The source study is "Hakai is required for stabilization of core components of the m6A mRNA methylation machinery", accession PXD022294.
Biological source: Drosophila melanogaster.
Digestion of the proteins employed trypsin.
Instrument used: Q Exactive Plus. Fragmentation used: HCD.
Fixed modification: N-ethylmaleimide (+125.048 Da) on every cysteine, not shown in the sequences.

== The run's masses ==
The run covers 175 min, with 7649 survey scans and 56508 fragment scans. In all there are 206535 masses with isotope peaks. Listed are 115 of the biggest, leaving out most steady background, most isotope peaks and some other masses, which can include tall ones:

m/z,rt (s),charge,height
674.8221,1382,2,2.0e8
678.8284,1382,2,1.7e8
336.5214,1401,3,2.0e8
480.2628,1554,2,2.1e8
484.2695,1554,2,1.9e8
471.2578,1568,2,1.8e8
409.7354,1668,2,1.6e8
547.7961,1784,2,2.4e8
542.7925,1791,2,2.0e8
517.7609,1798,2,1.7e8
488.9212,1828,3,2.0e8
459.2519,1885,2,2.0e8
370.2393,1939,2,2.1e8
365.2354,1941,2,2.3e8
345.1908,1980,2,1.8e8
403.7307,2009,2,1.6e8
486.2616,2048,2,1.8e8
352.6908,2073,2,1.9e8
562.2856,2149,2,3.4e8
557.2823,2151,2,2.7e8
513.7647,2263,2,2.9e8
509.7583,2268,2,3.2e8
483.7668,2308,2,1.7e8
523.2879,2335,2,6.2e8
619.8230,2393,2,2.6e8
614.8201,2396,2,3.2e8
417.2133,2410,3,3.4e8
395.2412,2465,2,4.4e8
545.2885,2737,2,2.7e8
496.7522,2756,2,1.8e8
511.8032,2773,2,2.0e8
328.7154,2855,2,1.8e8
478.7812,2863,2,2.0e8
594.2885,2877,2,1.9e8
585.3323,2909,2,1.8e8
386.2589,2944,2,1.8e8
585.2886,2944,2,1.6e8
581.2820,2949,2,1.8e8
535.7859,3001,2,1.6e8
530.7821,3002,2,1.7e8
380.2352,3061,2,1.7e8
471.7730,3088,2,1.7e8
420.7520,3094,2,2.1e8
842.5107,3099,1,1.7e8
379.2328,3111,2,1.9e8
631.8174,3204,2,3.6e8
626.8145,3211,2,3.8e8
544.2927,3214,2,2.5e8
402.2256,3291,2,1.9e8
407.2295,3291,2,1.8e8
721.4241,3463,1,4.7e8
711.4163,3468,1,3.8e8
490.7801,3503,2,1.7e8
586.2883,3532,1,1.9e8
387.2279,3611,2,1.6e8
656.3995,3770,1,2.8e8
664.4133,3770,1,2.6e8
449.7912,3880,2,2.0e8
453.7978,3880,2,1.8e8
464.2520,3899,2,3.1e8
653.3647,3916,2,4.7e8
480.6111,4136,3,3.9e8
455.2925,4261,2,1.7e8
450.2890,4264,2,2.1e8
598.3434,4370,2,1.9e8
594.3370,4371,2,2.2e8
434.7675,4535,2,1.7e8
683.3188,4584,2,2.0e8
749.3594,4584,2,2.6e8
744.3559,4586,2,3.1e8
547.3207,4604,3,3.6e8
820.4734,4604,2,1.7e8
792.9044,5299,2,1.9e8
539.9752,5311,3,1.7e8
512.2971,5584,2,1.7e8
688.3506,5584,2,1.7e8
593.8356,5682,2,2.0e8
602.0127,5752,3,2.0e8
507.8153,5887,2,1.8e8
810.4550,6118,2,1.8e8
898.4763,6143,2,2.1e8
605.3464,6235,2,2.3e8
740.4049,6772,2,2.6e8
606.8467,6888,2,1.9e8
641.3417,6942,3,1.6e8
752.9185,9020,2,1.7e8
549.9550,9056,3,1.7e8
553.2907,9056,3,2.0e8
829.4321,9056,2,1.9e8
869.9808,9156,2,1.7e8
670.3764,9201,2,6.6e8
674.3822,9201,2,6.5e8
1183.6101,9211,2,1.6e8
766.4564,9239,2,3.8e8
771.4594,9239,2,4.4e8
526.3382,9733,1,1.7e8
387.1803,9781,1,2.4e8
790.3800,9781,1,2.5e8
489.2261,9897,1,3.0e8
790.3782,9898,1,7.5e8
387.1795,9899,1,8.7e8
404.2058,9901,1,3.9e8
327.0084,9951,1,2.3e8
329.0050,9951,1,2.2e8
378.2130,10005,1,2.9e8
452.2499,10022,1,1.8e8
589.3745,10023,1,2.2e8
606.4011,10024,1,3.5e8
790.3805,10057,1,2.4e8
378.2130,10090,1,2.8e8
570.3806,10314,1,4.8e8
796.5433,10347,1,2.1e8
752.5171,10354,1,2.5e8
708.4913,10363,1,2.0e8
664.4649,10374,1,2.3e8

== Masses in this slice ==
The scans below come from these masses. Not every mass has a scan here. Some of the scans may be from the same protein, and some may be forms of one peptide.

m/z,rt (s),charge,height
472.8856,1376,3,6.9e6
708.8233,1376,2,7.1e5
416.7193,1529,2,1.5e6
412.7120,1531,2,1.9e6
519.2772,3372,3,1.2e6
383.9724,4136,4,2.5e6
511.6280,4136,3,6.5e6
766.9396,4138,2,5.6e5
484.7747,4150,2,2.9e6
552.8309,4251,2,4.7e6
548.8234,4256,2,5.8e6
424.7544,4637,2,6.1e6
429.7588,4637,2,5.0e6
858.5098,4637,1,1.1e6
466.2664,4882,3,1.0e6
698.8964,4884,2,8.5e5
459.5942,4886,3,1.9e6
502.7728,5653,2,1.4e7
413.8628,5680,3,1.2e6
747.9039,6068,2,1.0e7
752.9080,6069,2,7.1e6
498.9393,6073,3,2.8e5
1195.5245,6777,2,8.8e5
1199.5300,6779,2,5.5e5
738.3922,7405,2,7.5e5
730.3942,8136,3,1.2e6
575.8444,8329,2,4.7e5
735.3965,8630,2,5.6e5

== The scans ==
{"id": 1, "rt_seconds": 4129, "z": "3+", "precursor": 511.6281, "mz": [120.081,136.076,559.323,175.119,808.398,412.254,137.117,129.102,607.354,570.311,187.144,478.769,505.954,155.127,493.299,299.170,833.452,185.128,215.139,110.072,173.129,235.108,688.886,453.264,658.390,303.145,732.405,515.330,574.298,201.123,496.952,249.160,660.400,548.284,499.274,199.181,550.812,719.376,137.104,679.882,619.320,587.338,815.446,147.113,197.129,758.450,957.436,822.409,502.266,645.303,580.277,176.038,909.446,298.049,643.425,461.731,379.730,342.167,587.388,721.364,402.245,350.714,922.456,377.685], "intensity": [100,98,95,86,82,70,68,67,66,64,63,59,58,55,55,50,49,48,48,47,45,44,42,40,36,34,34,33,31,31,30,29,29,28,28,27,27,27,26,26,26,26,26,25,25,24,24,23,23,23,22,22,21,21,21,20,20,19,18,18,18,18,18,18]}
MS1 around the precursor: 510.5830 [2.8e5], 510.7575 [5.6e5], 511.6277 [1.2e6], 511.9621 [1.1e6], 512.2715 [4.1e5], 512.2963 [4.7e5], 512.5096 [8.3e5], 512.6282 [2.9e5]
Candidate peptides:
1. YRIDALTIAANRR (confident)
Ion assignments: 175.119 y1+ | 587.338 y5+ | 350.714 y6++ | 493.299 y9++ | 550.812 y10++ | 607.354 y11++ | 548.284 b4+ | 619.320 b5+ | 732.405 b6+ | 833.452 b7+ | 679.882 b12++ | 499.274 y4-NH3+ | 570.311 y5-NH3+ | 303.145 b2-NH3+ | 815.446 b7-H2O+ | 505.954 precursor-NH3+++ | 136.076 imm. Y

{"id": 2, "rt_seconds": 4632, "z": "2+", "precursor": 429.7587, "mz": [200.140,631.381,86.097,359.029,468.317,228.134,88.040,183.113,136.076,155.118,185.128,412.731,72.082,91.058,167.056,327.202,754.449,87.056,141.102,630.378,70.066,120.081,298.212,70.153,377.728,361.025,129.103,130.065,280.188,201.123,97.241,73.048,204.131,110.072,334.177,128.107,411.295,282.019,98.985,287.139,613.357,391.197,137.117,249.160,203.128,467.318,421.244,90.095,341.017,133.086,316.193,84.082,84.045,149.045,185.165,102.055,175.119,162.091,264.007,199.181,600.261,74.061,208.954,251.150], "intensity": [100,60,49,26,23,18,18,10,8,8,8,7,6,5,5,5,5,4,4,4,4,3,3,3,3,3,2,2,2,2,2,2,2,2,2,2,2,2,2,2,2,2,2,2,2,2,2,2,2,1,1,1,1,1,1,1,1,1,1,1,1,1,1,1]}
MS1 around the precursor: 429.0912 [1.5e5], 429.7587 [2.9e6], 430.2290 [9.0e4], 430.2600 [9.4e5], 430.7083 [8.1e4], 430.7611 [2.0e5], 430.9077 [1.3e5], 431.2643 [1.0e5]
Candidate peptides:
1. NIYGILR(+10) (fairly confident)
Ion assignments: 185.128 y1+ | 298.212 y2+ | 411.295 y3+ | 468.317 y4+ | 631.381 y5+ | 316.193 y5++ | 228.134 b2+ | 391.197 b3+ | 87.056 a1+ | 200.140 a2+ | 421.244 precursor-NH3++ | 334.177 internal IYG | 86.097 imm. L/I | 136.076 imm. Y

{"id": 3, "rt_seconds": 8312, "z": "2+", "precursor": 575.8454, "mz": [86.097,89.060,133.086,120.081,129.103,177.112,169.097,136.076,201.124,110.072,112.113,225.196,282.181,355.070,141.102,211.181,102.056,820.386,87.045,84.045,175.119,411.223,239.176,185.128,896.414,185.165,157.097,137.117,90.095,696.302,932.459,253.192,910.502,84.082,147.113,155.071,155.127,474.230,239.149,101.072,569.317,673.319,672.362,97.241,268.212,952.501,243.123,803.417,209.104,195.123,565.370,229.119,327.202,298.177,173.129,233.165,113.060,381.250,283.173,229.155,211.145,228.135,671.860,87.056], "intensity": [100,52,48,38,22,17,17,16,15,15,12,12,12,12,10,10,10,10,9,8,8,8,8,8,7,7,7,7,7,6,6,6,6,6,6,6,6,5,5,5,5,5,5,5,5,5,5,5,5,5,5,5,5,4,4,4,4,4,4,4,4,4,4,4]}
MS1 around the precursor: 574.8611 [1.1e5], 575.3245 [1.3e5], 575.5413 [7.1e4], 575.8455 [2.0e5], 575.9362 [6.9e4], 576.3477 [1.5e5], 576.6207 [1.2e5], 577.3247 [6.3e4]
Candidate peptides: no confident match

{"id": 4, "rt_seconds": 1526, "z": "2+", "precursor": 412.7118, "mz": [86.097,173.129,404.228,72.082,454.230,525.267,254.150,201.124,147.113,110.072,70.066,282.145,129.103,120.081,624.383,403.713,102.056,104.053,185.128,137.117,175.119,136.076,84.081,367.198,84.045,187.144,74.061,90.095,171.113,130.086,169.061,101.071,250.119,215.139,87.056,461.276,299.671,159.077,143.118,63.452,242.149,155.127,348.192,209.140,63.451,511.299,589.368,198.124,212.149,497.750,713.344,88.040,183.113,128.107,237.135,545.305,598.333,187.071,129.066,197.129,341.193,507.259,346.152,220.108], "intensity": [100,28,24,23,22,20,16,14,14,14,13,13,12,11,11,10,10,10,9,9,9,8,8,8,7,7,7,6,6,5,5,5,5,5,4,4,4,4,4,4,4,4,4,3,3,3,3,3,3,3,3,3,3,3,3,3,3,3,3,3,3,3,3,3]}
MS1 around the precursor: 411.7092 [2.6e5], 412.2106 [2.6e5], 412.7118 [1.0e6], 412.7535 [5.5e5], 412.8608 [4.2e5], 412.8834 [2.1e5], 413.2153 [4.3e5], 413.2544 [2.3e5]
Candidate peptides:
1. EGIASGYK (confident)
Ion assignments: 147.113 y1+ | 367.198 y3+ | 454.230 y4+ | 525.267 y5+ | 348.192 y7++ | 187.071 b2+ | 129.103 y1-H2O+ | 130.086 y1-NH3+ | 507.259 y5-H2O+ | 169.061 b2-H2O+ | 282.145 b3-H2O+ | 102.056 a1+ | 159.077 a2+ | 242.149 internal GIA | 84.045 imm. E-H2O | 84.081 imm. K-NH3 | 86.097 imm. L/I | 136.076 imm. Y

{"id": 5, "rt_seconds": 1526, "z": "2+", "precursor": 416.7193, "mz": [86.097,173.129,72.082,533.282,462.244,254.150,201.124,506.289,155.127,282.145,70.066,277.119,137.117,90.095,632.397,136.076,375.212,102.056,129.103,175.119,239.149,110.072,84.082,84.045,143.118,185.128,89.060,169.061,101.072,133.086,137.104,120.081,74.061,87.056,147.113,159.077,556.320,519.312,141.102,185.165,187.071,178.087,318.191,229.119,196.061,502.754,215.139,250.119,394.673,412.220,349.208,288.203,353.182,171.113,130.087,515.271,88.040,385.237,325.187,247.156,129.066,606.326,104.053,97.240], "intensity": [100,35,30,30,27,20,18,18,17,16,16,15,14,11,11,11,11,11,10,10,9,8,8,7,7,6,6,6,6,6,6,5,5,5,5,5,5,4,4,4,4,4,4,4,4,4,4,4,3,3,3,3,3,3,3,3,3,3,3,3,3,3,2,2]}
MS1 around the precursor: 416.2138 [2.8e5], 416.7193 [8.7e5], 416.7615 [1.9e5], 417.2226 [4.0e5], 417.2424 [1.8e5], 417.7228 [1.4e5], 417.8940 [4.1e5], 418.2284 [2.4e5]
Against scan 4, the neutral mass is about 8.01 Da heavier. The peaks in common include scan 4's b2+. Shifted by that mass: that scan's y1+ to 155.127, y3+ to 375.212, y4+ to 462.244, y5+ to 533.282.
Candidate peptides:
1. EGIASGYK(+8) (confident)
Ion assignments: 155.127 y1+ | 318.191 y2+ | 375.212 y3+ | 462.244 y4+ | 533.282 y5+ | 187.071 b2+ | 137.117 y1-H2O+ | 515.271 y5-H2O+ | 169.061 b2-H2O+ | 282.145 b3-H2O+ | 353.182 b4-H2O+ | 102.056 a1+ | 159.077 a2+ | 84.045 imm. E-H2O | 86.097 imm. L/I | 136.076 imm. Y

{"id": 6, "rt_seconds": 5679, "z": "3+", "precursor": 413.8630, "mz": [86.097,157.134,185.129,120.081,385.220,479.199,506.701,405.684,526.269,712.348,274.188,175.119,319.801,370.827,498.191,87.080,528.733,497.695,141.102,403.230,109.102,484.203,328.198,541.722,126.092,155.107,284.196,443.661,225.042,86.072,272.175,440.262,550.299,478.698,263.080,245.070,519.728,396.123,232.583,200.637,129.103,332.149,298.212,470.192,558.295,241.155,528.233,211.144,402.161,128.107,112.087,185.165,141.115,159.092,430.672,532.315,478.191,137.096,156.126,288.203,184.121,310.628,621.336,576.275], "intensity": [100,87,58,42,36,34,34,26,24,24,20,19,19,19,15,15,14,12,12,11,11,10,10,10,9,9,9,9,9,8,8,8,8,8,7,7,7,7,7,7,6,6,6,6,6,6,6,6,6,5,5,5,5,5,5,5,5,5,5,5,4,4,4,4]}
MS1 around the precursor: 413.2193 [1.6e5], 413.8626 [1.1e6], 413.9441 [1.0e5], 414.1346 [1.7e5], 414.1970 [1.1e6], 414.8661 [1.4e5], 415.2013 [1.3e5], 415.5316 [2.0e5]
Candidate peptides: not identified

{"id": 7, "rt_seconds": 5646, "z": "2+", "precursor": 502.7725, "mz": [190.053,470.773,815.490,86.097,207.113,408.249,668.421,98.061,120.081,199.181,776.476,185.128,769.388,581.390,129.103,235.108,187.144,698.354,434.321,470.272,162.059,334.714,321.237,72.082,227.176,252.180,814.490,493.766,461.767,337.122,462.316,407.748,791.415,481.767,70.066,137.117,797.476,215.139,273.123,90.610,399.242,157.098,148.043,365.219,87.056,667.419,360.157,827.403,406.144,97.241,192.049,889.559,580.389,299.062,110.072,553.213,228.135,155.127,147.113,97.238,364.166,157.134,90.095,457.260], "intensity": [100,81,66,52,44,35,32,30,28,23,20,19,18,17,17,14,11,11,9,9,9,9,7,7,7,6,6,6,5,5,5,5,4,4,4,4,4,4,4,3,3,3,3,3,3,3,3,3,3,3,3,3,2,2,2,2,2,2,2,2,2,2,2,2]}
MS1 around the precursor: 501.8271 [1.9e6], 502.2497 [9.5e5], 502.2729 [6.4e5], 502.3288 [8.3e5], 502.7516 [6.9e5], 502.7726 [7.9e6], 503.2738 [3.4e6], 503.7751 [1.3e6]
Candidate peptides: no peptide assigned

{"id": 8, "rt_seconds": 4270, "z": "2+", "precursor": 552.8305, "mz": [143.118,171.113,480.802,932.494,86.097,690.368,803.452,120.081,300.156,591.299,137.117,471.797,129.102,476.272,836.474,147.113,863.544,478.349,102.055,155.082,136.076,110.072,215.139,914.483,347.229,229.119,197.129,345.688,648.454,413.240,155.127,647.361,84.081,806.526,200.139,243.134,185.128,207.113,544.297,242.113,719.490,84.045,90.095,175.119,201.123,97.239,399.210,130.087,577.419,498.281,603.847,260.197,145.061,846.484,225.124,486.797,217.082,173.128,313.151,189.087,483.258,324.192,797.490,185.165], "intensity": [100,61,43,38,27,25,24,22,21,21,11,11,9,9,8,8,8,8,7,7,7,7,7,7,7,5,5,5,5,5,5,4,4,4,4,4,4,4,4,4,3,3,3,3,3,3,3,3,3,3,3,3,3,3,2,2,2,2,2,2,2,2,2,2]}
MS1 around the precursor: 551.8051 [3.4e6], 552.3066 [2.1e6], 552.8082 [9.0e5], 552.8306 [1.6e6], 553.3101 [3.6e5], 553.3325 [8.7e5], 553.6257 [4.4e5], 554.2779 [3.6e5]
Candidate peptides:
1. GSPGSAAVPLLK(+8) (confident)
Ion assignments: 155.127 y1+ | 478.349 y4+ | 577.419 y5+ | 648.454 y6+ | 719.490 y7+ | 806.526 y8+ | 863.544 y9+ | 480.802 y10++ | 145.061 b2+ | 242.113 b3+ | 137.117 y1-H2O+ | 471.797 y10-H2O++ | 86.097 imm. L/I

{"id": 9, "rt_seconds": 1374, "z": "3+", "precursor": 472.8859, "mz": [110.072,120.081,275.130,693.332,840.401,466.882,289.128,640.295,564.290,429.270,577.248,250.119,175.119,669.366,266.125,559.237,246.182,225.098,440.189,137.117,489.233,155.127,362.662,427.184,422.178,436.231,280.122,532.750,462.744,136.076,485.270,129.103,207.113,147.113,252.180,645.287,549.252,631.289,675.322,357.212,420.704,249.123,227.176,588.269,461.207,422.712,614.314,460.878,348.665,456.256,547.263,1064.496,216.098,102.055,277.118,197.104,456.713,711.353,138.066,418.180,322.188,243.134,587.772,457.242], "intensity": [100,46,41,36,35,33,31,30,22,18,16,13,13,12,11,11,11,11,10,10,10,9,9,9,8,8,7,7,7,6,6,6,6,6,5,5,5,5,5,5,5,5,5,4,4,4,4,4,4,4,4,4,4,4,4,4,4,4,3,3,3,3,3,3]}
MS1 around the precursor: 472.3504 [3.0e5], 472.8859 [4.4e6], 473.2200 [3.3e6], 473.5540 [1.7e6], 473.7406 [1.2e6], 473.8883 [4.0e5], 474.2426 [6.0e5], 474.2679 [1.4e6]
Candidate peptides:
1. HSQSHFEQNFR (confident)
Ion assignments: 175.119 y1+ | 322.188 y2+ | 436.231 y3+ | 564.290 y4+ | 693.332 y5+ | 840.401 y6+ | 420.704 y6++ | 489.233 y7++ | 1064.496 y8+ | 532.750 y8++ | 640.295 y10++ | 225.098 b2+ | 440.189 b4+ | 577.248 b5+ | 289.128 b5++ | 362.662 b6++ | 427.184 b7++ | 547.263 y4-NH3+ | 675.322 y5-H2O+ | 587.772 y9-H2O++ | 588.269 y9-NH3++ | 631.289 y10-H2O++ | 422.178 b4-H2O+ | 559.237 b5-H2O+ | 280.122 b5-H2O++ | 418.180 b7-H2O++ | 197.104 a2+ | 549.252 a5+ | 466.882 precursor-H2O+++ | 216.098 internal SQ | 249.123 internal FE-CO | 277.118 internal FE | 102.055 imm. E | 110.072 imm. H | 120.081 imm. F

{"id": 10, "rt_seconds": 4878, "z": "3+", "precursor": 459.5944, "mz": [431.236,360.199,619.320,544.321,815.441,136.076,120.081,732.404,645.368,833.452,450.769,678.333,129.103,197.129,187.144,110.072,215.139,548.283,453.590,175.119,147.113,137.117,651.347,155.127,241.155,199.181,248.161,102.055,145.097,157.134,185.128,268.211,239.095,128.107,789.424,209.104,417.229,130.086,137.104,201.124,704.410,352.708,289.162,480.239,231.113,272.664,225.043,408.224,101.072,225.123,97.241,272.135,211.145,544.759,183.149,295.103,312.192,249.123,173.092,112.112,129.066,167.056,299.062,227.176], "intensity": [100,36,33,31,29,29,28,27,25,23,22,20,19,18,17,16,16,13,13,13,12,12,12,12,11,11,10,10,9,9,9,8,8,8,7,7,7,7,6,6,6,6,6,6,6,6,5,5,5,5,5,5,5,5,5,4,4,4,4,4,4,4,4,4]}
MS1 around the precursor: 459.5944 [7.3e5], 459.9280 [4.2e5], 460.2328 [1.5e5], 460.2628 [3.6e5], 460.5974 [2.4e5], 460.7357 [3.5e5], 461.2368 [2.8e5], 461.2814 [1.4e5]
Against scan 1, this peptide measures about 156.10 Da lighter. The peaks in common include scan 1's b4+, b5+, b6+, b7+ and y1+. Shifted by that mass, divided by the ion's charge: that scan's y5+ to 431.236 (y4+ here), y6++ to 272.664 (y5++ here).
Candidate peptides:
1. YRIDALTIAANR (confident)
Ion assignments: 175.119 y1+ | 289.162 y2+ | 360.199 y3+ | 431.236 y4+ | 544.321 y5+ | 272.664 y5++ | 645.368 y6+ | 548.283 b4+ | 619.320 b5+ | 732.404 b6+ | 833.452 b7+ | 417.229 b7++ | 272.135 y2-NH3+ | 815.441 b7-H2O+ | 408.224 b7-H2O++ | 704.410 a6+ | 453.590 precursor-H2O+++ | 157.134 internal AL-CO | 185.128 internal AL | 187.144 internal LT-CO | 197.129 internal LT-H2O | 215.139 internal LT | 136.076 imm. Y

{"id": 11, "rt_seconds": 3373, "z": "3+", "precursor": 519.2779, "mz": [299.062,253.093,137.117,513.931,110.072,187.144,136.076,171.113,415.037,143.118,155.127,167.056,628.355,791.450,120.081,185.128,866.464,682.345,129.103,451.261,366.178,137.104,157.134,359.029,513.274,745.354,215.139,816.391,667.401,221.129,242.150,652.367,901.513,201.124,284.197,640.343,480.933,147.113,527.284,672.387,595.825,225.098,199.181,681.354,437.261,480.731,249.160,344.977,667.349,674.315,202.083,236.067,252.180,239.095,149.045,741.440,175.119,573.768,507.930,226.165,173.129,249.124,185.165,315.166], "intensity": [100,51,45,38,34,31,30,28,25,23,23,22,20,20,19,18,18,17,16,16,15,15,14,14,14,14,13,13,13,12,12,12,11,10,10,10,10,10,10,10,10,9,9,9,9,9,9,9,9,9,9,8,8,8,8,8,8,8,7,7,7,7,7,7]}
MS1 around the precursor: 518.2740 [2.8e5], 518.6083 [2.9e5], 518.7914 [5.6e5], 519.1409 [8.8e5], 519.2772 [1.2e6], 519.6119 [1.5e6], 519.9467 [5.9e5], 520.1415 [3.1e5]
Candidate peptides:
1. DHLSTTPHAWIAAK(+8) (confident)
Ion assignments: 155.127 y1+ | 226.165 y2+ | 667.401 y6+ | 901.513 y8+ | 451.261 y8++ | 595.825 y11++ | 652.367 y12++ | 480.933 y13+++ | 253.093 b2+ | 366.178 b3+ | 480.731 b9++ | 573.768 b10++ | 137.117 y1-H2O+ | 225.098 a2+ | 513.274 precursor-H2O+++ | 110.072 imm. H

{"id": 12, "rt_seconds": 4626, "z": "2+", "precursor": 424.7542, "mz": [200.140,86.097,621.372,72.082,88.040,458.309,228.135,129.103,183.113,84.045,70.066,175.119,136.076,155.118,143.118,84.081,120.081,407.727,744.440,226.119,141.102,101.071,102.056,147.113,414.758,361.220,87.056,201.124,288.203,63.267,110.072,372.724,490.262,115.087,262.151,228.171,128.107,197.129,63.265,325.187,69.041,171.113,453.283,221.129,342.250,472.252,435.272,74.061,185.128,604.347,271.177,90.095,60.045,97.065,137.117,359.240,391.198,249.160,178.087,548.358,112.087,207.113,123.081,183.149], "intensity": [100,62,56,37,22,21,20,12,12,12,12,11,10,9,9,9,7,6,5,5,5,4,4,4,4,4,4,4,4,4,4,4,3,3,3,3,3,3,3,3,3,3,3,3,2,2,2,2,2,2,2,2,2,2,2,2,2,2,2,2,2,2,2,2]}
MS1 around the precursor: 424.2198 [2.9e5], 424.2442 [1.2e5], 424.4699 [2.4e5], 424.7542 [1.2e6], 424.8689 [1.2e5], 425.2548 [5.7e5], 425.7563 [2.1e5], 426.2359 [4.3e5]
Compared with scan 2, the neutral mass is about 10.01 Da lighter. The peaks in common include scan 2's b2+ and b3+. Moved by the same mass: scan 2's y1+ to 175.119, y2+ to 288.203, y4+ to 458.309, y5+ to 621.372.
Candidate peptides:
1. NIYGILR (tentative)
Ion assignments: 175.119 y1+ | 288.203 y2+ | 458.309 y4+ | 621.372 y5+ | 228.135 b2+ | 391.198 b3+ | 271.177 y2-NH3+ | 604.347 y5-NH3+ | 87.056 a1+ | 200.140 a2+ | 143.118 internal GI-CO | 171.113 internal GI | 86.097 imm. L/I | 112.087 imm. R-NH3 | 136.076 imm. Y

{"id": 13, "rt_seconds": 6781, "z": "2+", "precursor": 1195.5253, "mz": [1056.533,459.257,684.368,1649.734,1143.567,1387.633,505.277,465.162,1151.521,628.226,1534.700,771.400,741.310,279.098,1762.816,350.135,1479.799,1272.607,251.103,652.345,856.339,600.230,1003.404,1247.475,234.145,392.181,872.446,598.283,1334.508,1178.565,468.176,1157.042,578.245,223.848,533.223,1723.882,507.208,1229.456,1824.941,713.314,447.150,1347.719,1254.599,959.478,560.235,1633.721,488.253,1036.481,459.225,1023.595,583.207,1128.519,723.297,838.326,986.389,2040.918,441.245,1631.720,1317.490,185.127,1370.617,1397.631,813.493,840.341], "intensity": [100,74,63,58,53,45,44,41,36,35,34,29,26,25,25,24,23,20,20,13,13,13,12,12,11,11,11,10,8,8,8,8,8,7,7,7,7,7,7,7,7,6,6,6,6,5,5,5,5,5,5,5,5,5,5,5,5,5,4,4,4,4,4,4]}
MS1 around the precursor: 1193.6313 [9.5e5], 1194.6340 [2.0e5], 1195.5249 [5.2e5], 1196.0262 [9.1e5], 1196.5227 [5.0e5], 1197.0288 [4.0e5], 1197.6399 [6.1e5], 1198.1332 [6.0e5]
Candidate peptides:
1. DYADYLDFDESPSTSPQPQSK (confident)
Ion assignments: 234.145 y2+ | 459.257 y4+ | 684.368 y6+ | 771.400 y7+ | 872.446 y8+ | 959.478 y9+ | 1056.533 y10+ | 1143.567 y11+ | 1272.607 y12+ | 1387.633 y13+ | 1534.700 y14+ | 1649.734 y15+ | 1762.816 y16+ | 2040.918 y18+ | 279.098 b2+ | 350.135 b3+ | 465.162 b4+ | 628.226 b5+ | 741.310 b6+ | 856.339 b7+ | 1003.404 b8+ | 1247.475 b10+ | 1334.508 b11+ | 441.245 y4-H2O+ | 1254.599 y12-H2O+ | 1370.617 y13-NH3+ | 1631.720 y15-H2O+ | 447.150 b4-H2O+ | 723.297 b6-H2O+ | 838.326 b7-H2O+ | 1229.456 b10-H2O+ | 251.103 a2+ | 600.230 a5+ | 713.314 a6+ | 392.181 internal DYL | 507.208 internal DYLD | 598.283 internal PSTSPQ

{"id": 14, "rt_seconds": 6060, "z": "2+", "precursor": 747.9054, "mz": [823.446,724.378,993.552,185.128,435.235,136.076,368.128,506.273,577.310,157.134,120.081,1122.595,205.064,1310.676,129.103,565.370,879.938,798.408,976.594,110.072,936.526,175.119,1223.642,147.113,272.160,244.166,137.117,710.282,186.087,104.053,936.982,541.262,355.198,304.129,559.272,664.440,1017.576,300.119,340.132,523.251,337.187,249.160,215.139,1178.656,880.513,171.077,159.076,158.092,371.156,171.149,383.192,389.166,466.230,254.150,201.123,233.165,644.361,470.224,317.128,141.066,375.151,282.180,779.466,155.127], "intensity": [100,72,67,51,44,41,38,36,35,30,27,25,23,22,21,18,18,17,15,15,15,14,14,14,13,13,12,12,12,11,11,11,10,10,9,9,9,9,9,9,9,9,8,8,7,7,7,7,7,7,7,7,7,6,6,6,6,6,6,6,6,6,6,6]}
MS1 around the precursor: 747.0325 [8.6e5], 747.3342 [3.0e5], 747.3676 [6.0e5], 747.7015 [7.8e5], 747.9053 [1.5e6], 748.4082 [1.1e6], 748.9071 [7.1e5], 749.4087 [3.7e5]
Candidate peptides:
1. IASTEGIVFAAPYR (confident)
Ion assignments: 175.119 y1+ | 435.235 y3+ | 506.273 y4+ | 577.310 y5+ | 724.378 y6+ | 823.446 y7+ | 936.526 y8+ | 993.552 y9+ | 1122.595 y10+ | 1223.642 y11+ | 1310.676 y12+ | 185.128 b2+ | 272.160 b3+ | 559.272 b6+ | 158.092 y1-NH3+ | 254.150 b3-H2O+ | 355.198 b4-H2O+ | 541.262 b6-H2O+ | 157.134 a2+ | 244.166 a3+ | 141.066 internal AS-H2O | 159.076 internal AS | 375.151 internal STEG | 389.166 internal ASTE | 120.081 imm. F | 136.076 imm. Y

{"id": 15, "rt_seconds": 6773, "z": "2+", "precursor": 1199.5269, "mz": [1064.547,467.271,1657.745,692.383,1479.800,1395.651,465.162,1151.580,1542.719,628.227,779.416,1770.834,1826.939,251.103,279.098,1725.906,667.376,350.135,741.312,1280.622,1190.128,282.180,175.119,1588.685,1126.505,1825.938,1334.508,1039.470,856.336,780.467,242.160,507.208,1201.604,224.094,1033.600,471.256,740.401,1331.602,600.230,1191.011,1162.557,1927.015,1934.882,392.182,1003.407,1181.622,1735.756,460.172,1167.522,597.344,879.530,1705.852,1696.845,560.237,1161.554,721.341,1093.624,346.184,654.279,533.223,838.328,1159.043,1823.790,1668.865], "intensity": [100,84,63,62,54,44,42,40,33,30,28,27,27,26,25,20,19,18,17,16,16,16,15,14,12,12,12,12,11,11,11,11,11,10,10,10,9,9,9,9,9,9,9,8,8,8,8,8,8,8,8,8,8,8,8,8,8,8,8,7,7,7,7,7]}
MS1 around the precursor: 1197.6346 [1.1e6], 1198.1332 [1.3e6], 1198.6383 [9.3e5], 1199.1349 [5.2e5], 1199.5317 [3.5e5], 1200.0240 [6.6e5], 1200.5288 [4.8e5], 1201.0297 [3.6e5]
Against scan 13, this peptide measures about 8.00 Da heavier. The peaks in common include that scan's b2+, b3+, b4+, b5+, b6+, b7+, b8+ and b11+. Shifted by that mass: that scan's y4+ to 467.271, y6+ to 692.383, y7+ to 779.416, y10+ to 1064.547, y11+ to 1151.580.
Candidate peptides:
1. DYADYLDFDESPSTSPQPQSK(+8) (confident)
Ion assignments: 242.160 y2+ | 467.271 y4+ | 692.383 y6+ | 779.416 y7+ | 1064.547 y10+ | 1151.580 y11+ | 1280.622 y12+ | 1395.651 y13+ | 1542.719 y14+ | 1657.745 y15+ | 1770.834 y16+ | 279.098 b2+ | 350.135 b3+ | 465.162 b4+ | 628.227 b5+ | 741.312 b6+ | 856.336 b7+ | 1003.407 b8+ | 1334.508 b11+ | 838.328 b7-H2O+ | 251.103 a2+ | 600.230 a5+ | 1191.011 precursor-NH3++ | 392.182 internal DYL | 507.208 internal DYLD

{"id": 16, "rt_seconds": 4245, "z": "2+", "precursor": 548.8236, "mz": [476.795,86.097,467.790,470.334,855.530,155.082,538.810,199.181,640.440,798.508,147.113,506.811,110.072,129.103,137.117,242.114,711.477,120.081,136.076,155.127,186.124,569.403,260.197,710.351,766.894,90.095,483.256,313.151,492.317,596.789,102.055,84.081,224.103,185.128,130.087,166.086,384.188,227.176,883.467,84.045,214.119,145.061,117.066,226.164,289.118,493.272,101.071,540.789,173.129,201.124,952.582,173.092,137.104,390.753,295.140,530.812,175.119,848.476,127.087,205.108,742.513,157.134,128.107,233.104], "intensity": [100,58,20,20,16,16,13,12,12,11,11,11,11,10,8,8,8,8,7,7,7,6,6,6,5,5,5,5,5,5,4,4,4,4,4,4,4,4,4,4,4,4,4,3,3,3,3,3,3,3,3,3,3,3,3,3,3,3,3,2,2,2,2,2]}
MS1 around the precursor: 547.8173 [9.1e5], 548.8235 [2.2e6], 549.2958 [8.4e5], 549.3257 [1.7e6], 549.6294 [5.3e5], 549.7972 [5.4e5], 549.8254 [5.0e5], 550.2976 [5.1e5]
Relative to scan 8, the neutral mass is about 8.01 Da lighter. Shared peaks include that scan's b2+ and b3+. Shifted by that mass: scan 8's y1+ to 147.113, y4+ to 470.334, y5+ to 569.403, y6+ to 640.440, y7+ to 711.477.
Candidate peptides:
1. GSPGSAAVPLLK (confident)
Ion assignments: 147.113 y1+ | 260.197 y2+ | 470.334 y4+ | 569.403 y5+ | 640.440 y6+ | 711.477 y7+ | 798.508 y8+ | 855.530 y9+ | 952.582 y10+ | 476.795 y10++ | 145.061 b2+ | 242.114 b3+ | 129.103 y1-H2O+ | 130.087 y1-NH3+ | 390.753 y8-H2O++ | 467.790 y10-H2O++ | 224.103 b3-H2O+ | 117.066 a2+ | 214.119 a3+ | 127.087 internal PG-CO | 155.082 internal PG | 199.181 internal LL-CO | 227.176 internal LL | 313.151 internal PGSA | 384.188 internal PGSAA | 483.256 internal PGSAAV | 84.081 imm. K-NH3 | 86.097 imm. L/I

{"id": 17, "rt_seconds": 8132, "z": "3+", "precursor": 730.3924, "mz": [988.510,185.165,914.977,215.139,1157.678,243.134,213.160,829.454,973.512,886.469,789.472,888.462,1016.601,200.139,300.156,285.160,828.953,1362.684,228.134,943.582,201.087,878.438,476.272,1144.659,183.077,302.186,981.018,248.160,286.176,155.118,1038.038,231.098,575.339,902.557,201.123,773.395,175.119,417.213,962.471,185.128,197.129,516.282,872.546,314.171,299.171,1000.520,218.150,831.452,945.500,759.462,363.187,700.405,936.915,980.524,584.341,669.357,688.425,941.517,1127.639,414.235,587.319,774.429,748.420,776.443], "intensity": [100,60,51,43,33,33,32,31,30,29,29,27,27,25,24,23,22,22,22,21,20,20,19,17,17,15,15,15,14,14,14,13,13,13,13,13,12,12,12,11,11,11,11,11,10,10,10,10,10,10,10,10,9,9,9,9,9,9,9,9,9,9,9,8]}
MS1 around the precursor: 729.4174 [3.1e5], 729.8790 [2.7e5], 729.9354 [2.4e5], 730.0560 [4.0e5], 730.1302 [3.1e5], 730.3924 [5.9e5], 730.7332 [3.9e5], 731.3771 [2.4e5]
Candidate peptides:
1. IEGLN(deam)GKLPNLDM(ox)FNLVQR selected as M+1 (tentative)
Ion assignments: 175.119 y1+ | 776.443 y6+ | 1362.684 y11+ | 888.462 y15++ | 973.512 y17++ | 1038.038 y18++ | 243.134 b2+ | 300.156 b3+ | 941.517 y17-CH4SO++ | 215.139 a2+

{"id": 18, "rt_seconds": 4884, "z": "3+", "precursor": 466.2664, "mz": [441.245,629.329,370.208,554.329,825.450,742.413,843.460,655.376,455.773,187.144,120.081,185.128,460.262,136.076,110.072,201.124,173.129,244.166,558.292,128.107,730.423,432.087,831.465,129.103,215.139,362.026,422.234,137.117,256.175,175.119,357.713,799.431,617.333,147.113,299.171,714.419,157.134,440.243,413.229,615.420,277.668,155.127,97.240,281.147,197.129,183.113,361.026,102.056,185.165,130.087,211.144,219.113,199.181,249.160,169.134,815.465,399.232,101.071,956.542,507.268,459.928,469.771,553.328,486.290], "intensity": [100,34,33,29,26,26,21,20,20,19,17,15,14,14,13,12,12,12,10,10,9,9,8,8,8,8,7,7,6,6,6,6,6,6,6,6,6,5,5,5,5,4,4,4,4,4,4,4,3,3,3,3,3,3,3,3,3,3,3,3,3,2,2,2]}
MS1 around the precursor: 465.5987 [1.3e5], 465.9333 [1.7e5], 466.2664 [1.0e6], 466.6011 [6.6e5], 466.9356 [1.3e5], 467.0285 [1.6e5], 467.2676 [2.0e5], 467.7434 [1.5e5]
Candidate peptides:
1. YR(+10)IDALTIAANR(+10) (confident)
Ion assignments: 185.128 y1+ | 299.171 y2+ | 370.208 y3+ | 441.245 y4+ | 554.329 y5+ | 277.668 y5++ | 655.376 y6+ | 558.292 b4+ | 629.329 b5+ | 742.413 b6+ | 843.460 b7+ | 422.234 b7++ | 956.542 b8+ | 825.450 b7-H2O+ | 413.229 b7-H2O++ | 469.771 b8-H2O++ | 714.419 a6+ | 815.465 a7+ | 460.262 precursor-H2O+++ | 187.144 internal LT-CO | 197.129 internal LT-H2O | 215.139 internal LT | 136.076 imm. Y

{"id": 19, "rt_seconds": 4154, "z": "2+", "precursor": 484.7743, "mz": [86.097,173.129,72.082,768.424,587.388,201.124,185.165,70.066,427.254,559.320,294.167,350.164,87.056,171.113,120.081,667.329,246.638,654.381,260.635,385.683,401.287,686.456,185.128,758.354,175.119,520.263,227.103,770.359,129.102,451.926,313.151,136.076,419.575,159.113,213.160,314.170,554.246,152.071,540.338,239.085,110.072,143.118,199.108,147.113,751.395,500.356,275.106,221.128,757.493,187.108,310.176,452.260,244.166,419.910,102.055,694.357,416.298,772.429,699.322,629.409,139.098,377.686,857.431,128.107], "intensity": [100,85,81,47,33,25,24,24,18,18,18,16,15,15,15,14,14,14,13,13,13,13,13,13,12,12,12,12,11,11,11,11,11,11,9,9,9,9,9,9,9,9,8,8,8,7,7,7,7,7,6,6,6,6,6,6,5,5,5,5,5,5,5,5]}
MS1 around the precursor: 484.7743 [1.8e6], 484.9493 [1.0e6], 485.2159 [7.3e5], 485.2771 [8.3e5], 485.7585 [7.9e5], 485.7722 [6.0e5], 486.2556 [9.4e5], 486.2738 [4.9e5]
Candidate peptides:
1. SLNNLLER(+10) (confident)
Ion assignments: 185.128 y1+ | 314.170 y2+ | 427.254 y3+ | 540.338 y4+ | 654.381 y5+ | 768.424 y6+ | 201.124 b2+ | 751.395 y6-NH3+ | 173.129 a2+ | 86.097 imm. L/I | 87.056 imm. N | 102.055 imm. E

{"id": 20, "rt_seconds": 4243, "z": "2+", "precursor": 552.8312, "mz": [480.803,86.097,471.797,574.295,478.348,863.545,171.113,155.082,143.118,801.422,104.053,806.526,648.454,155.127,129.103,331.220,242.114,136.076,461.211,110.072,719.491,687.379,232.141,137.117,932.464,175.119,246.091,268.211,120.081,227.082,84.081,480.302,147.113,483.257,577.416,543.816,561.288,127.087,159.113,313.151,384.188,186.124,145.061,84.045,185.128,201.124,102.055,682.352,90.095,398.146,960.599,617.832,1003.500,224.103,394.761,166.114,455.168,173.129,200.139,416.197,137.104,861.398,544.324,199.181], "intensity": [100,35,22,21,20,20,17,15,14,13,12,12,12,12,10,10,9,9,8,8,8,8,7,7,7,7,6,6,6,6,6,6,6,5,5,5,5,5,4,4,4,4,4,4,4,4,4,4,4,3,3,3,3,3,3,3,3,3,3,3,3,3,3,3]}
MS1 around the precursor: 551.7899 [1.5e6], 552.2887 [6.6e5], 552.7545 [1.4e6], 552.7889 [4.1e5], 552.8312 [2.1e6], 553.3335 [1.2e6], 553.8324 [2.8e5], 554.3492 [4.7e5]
The same precursor as scan 8 and at about the same time. The peaks in common include that scan's y1+, y4+, y5+, y6+, y7+, y8+, y9+ and y10++.
Candidate peptides:
1. GSPGSAAVPLLK(+8) (confident)
Ion assignments: 155.127 y1+ | 268.211 y2+ | 478.348 y4+ | 577.416 y5+ | 648.454 y6+ | 719.491 y7+ | 806.526 y8+ | 863.545 y9+ | 960.599 y10+ | 480.803 y10++ | 145.061 b2+ | 242.114 b3+ | 137.117 y1-H2O+ | 394.761 y8-H2O++ | 471.797 y10-H2O++ | 224.103 b3-H2O+ | 127.087 internal PG-CO | 143.118 internal AV-CO | 155.082 internal PG | 171.113 internal AV | 313.151 internal PGSA | 384.188 internal PGSAA | 483.257 internal PGSAAV | 86.097 imm. L/I

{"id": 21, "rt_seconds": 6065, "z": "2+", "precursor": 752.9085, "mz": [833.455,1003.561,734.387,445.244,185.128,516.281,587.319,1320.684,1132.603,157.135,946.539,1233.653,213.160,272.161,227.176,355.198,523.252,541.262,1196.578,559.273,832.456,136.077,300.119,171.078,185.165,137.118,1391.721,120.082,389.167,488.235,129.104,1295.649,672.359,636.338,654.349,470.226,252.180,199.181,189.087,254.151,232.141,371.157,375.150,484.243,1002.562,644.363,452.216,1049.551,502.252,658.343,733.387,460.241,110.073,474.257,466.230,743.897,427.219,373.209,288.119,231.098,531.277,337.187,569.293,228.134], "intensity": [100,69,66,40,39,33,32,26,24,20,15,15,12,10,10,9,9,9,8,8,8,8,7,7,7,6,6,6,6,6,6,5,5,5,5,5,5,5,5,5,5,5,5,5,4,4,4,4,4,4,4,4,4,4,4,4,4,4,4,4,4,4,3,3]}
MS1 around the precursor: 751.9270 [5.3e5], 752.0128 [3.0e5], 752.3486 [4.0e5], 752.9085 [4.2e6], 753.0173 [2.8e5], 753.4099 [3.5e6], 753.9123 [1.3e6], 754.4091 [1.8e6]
Relative to scan 14, this peptide measures about 10.01 Da heavier. Recurring here: that scan's b2+, b3+ and b6+. Moved by the same mass: that scan's y3+ to 445.244, y4+ to 516.281, y5+ to 587.319, y6+ to 734.387, y7+ to 833.455.
Candidate peptides:
1. IASTEGIVFAAPYR(+10) (confident)
Ion assignments: 445.244 y3+ | 516.281 y4+ | 587.319 y5+ | 734.387 y6+ | 833.455 y7+ | 946.539 y8+ | 1003.561 y9+ | 1132.603 y10+ | 1233.653 y11+ | 1391.721 y13+ | 185.128 b2+ | 272.161 b3+ | 373.209 b4+ | 502.252 b5+ | 559.273 b6+ | 672.359 b7+ | 1320.684 b13+ | 254.151 b3-H2O+ | 355.198 b4-H2O+ | 484.243 b5-H2O+ | 541.262 b6-H2O+ | 654.349 b7-H2O+ | 157.135 a2+ | 474.257 a5+ | 531.277 a6+ | 644.363 a7+ | 743.897 precursor-H2O++ | 171.078 internal ST-H2O | 185.165 internal IV-CO | 189.087 internal ST | 213.160 internal IV | 231.098 internal TE | 288.119 internal TEG | 375.150 internal STEG | 389.167 internal ASTE | 120.082 imm. F | 136.077 imm. Y

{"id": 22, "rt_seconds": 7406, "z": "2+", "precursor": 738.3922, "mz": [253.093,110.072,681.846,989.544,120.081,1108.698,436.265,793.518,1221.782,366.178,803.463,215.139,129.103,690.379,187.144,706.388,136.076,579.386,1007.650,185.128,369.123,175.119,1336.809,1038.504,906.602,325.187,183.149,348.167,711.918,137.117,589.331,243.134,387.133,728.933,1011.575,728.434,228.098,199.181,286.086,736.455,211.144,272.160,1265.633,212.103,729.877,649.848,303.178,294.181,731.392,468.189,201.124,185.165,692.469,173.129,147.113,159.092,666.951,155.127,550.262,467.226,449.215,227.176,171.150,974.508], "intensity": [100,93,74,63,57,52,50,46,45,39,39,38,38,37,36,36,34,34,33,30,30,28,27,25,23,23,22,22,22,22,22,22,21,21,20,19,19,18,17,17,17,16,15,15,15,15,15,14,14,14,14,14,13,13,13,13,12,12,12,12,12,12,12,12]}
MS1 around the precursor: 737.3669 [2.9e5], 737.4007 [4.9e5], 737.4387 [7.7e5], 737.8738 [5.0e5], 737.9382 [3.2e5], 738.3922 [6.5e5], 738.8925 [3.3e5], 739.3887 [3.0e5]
Candidate peptides:
1. LPNLDM(ox)FNLVQR (confident)
Ion assignments: 175.119 y1+ | 303.178 y2+ | 1038.504 y8+ | 1265.633 y10+ | 681.846 y11++ | 211.144 b2+ | 325.187 b3+ | 974.508 y8-CH4SO+ | 649.848 y11-CH4SO++ | 183.149 a2+ | 706.388 precursor-CH4SO++ | 729.877 precursor-NH3++ | 120.081 imm. F

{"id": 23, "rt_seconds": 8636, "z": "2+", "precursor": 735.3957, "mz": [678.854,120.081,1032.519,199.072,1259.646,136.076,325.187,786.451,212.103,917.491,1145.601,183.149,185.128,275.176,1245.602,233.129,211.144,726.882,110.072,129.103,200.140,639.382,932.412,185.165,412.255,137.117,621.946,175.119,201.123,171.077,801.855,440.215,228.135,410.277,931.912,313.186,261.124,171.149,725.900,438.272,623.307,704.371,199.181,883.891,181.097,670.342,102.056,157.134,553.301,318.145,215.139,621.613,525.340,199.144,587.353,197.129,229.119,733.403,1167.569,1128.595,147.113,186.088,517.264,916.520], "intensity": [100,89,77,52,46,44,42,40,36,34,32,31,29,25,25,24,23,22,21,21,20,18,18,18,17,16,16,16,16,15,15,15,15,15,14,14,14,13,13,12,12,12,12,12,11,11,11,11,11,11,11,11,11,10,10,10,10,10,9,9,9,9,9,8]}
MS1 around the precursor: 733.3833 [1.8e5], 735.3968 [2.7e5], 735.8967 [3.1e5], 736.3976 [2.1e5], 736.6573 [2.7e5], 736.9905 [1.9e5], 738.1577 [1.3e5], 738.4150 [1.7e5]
Compared with scan 22, this peptide measures about 5.99 Da lighter. Recurring here: that scan's b2+ and b3+. Moved by the same mass, divided by the ion's charge: scan 22's y8+ to 1032.519, y10+ to 1259.646, y11++ to 678.854.
Candidate peptides:
1. LPNLDMFNLVQR(+10) (confident)
Ion assignments: 185.128 y1+ | 313.186 y2+ | 412.255 y3+ | 525.340 y4+ | 639.382 y5+ | 786.451 y6+ | 917.491 y7+ | 1032.519 y8+ | 1145.601 y9+ | 1259.646 y10+ | 678.854 y11++ | 211.144 b2+ | 325.187 b3+ | 438.272 b4+ | 553.301 b5+ | 670.342 y11-NH3++ | 183.149 a2+ | 410.277 a4+ | 726.882 precursor-NH3++ | 200.140 internal NL-CO | 201.123 internal LD-CO | 212.103 internal PN | 228.135 internal NL | 229.119 internal LD | 440.215 internal PNLD | 120.081 imm. F

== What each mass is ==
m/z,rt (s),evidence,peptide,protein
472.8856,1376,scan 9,HSQSHFEQNFR,FI19410p1 (H5V8B2)
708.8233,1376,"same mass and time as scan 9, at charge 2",HSQSHFEQNFR,FI19410p1 (H5V8B2)
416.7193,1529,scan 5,EGIASGYK(+8),FI19410p1 (H5V8B2)
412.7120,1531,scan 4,EGIASGYK,FI19410p1 (H5V8B2)
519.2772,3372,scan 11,DHLSTTPHAWIAAK(+8),FI19410p1 (H5V8B2)
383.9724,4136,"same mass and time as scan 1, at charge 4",YRIDALTIAANRR,FI19410p1 (H5V8B2)
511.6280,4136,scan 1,YRIDALTIAANRR,FI19410p1 (H5V8B2)
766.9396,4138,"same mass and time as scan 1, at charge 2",YRIDALTIAANRR,FI19410p1 (H5V8B2)
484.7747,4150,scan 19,SLNNLLER(+10),FI19410p1 (H5V8B2)
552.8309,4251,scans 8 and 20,GSPGSAAVPLLK(+8),FI19410p1 (H5V8B2)
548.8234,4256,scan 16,GSPGSAAVPLLK,FI19410p1 (H5V8B2)
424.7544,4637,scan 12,NIYGILR (uncertain),"FI19410p1 (H5V8B2), if the peptide is right"
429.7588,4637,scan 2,NIYGILR(+10),FI19410p1 (H5V8B2)
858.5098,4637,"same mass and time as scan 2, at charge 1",NIYGILR(+10),FI19410p1 (H5V8B2)
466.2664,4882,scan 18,YR(+10)IDALTIAANR(+10),FI19410p1 (H5V8B2)
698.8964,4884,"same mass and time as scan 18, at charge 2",YR(+10)IDALTIAANR(+10),FI19410p1 (H5V8B2)
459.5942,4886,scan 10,YRIDALTIAANR,FI19410p1 (H5V8B2)
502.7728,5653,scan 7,unknown,-
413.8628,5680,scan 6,unknown,-
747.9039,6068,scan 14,IASTEGIVFAAPYR,FI19410p1 (H5V8B2)
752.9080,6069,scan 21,IASTEGIVFAAPYR(+10),FI19410p1 (H5V8B2)
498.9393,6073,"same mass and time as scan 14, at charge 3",IASTEGIVFAAPYR,FI19410p1 (H5V8B2)
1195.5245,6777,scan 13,DYADYLDFDESPSTSPQPQSK,FI19410p1 (H5V8B2)
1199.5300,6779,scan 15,DYADYLDFDESPSTSPQPQSK(+8),FI19410p1 (H5V8B2)
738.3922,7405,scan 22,LPNLDM(ox)FNLVQR,FI19410p1 (H5V8B2)
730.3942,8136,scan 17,IEGLN(deam)GKLPNLDM(ox)FNLVQR selected as M+1 (uncertain),"FI19410p1 (H5V8B2), if the peptide is right"
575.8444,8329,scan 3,unknown,-
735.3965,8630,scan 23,LPNLDMFNLVQR(+10),FI19410p1 (H5V8B2)

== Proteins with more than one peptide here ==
- Scans 1, 2, 4, 5, 8, 9, 10, 11, 13, 14, 15, 16, 18, 19, 20, 21, 22 and 23: 11 peptides of FI19410p1 (CG3033-RA, H5V8B2). These scans cover residues 88-101, 130-136, 140-153, 258-269, 274-281, 290-300, 324-336, 344-355, 363-370 and 651-671 of its 675 residues. Scans 12 and 17 may belong here too.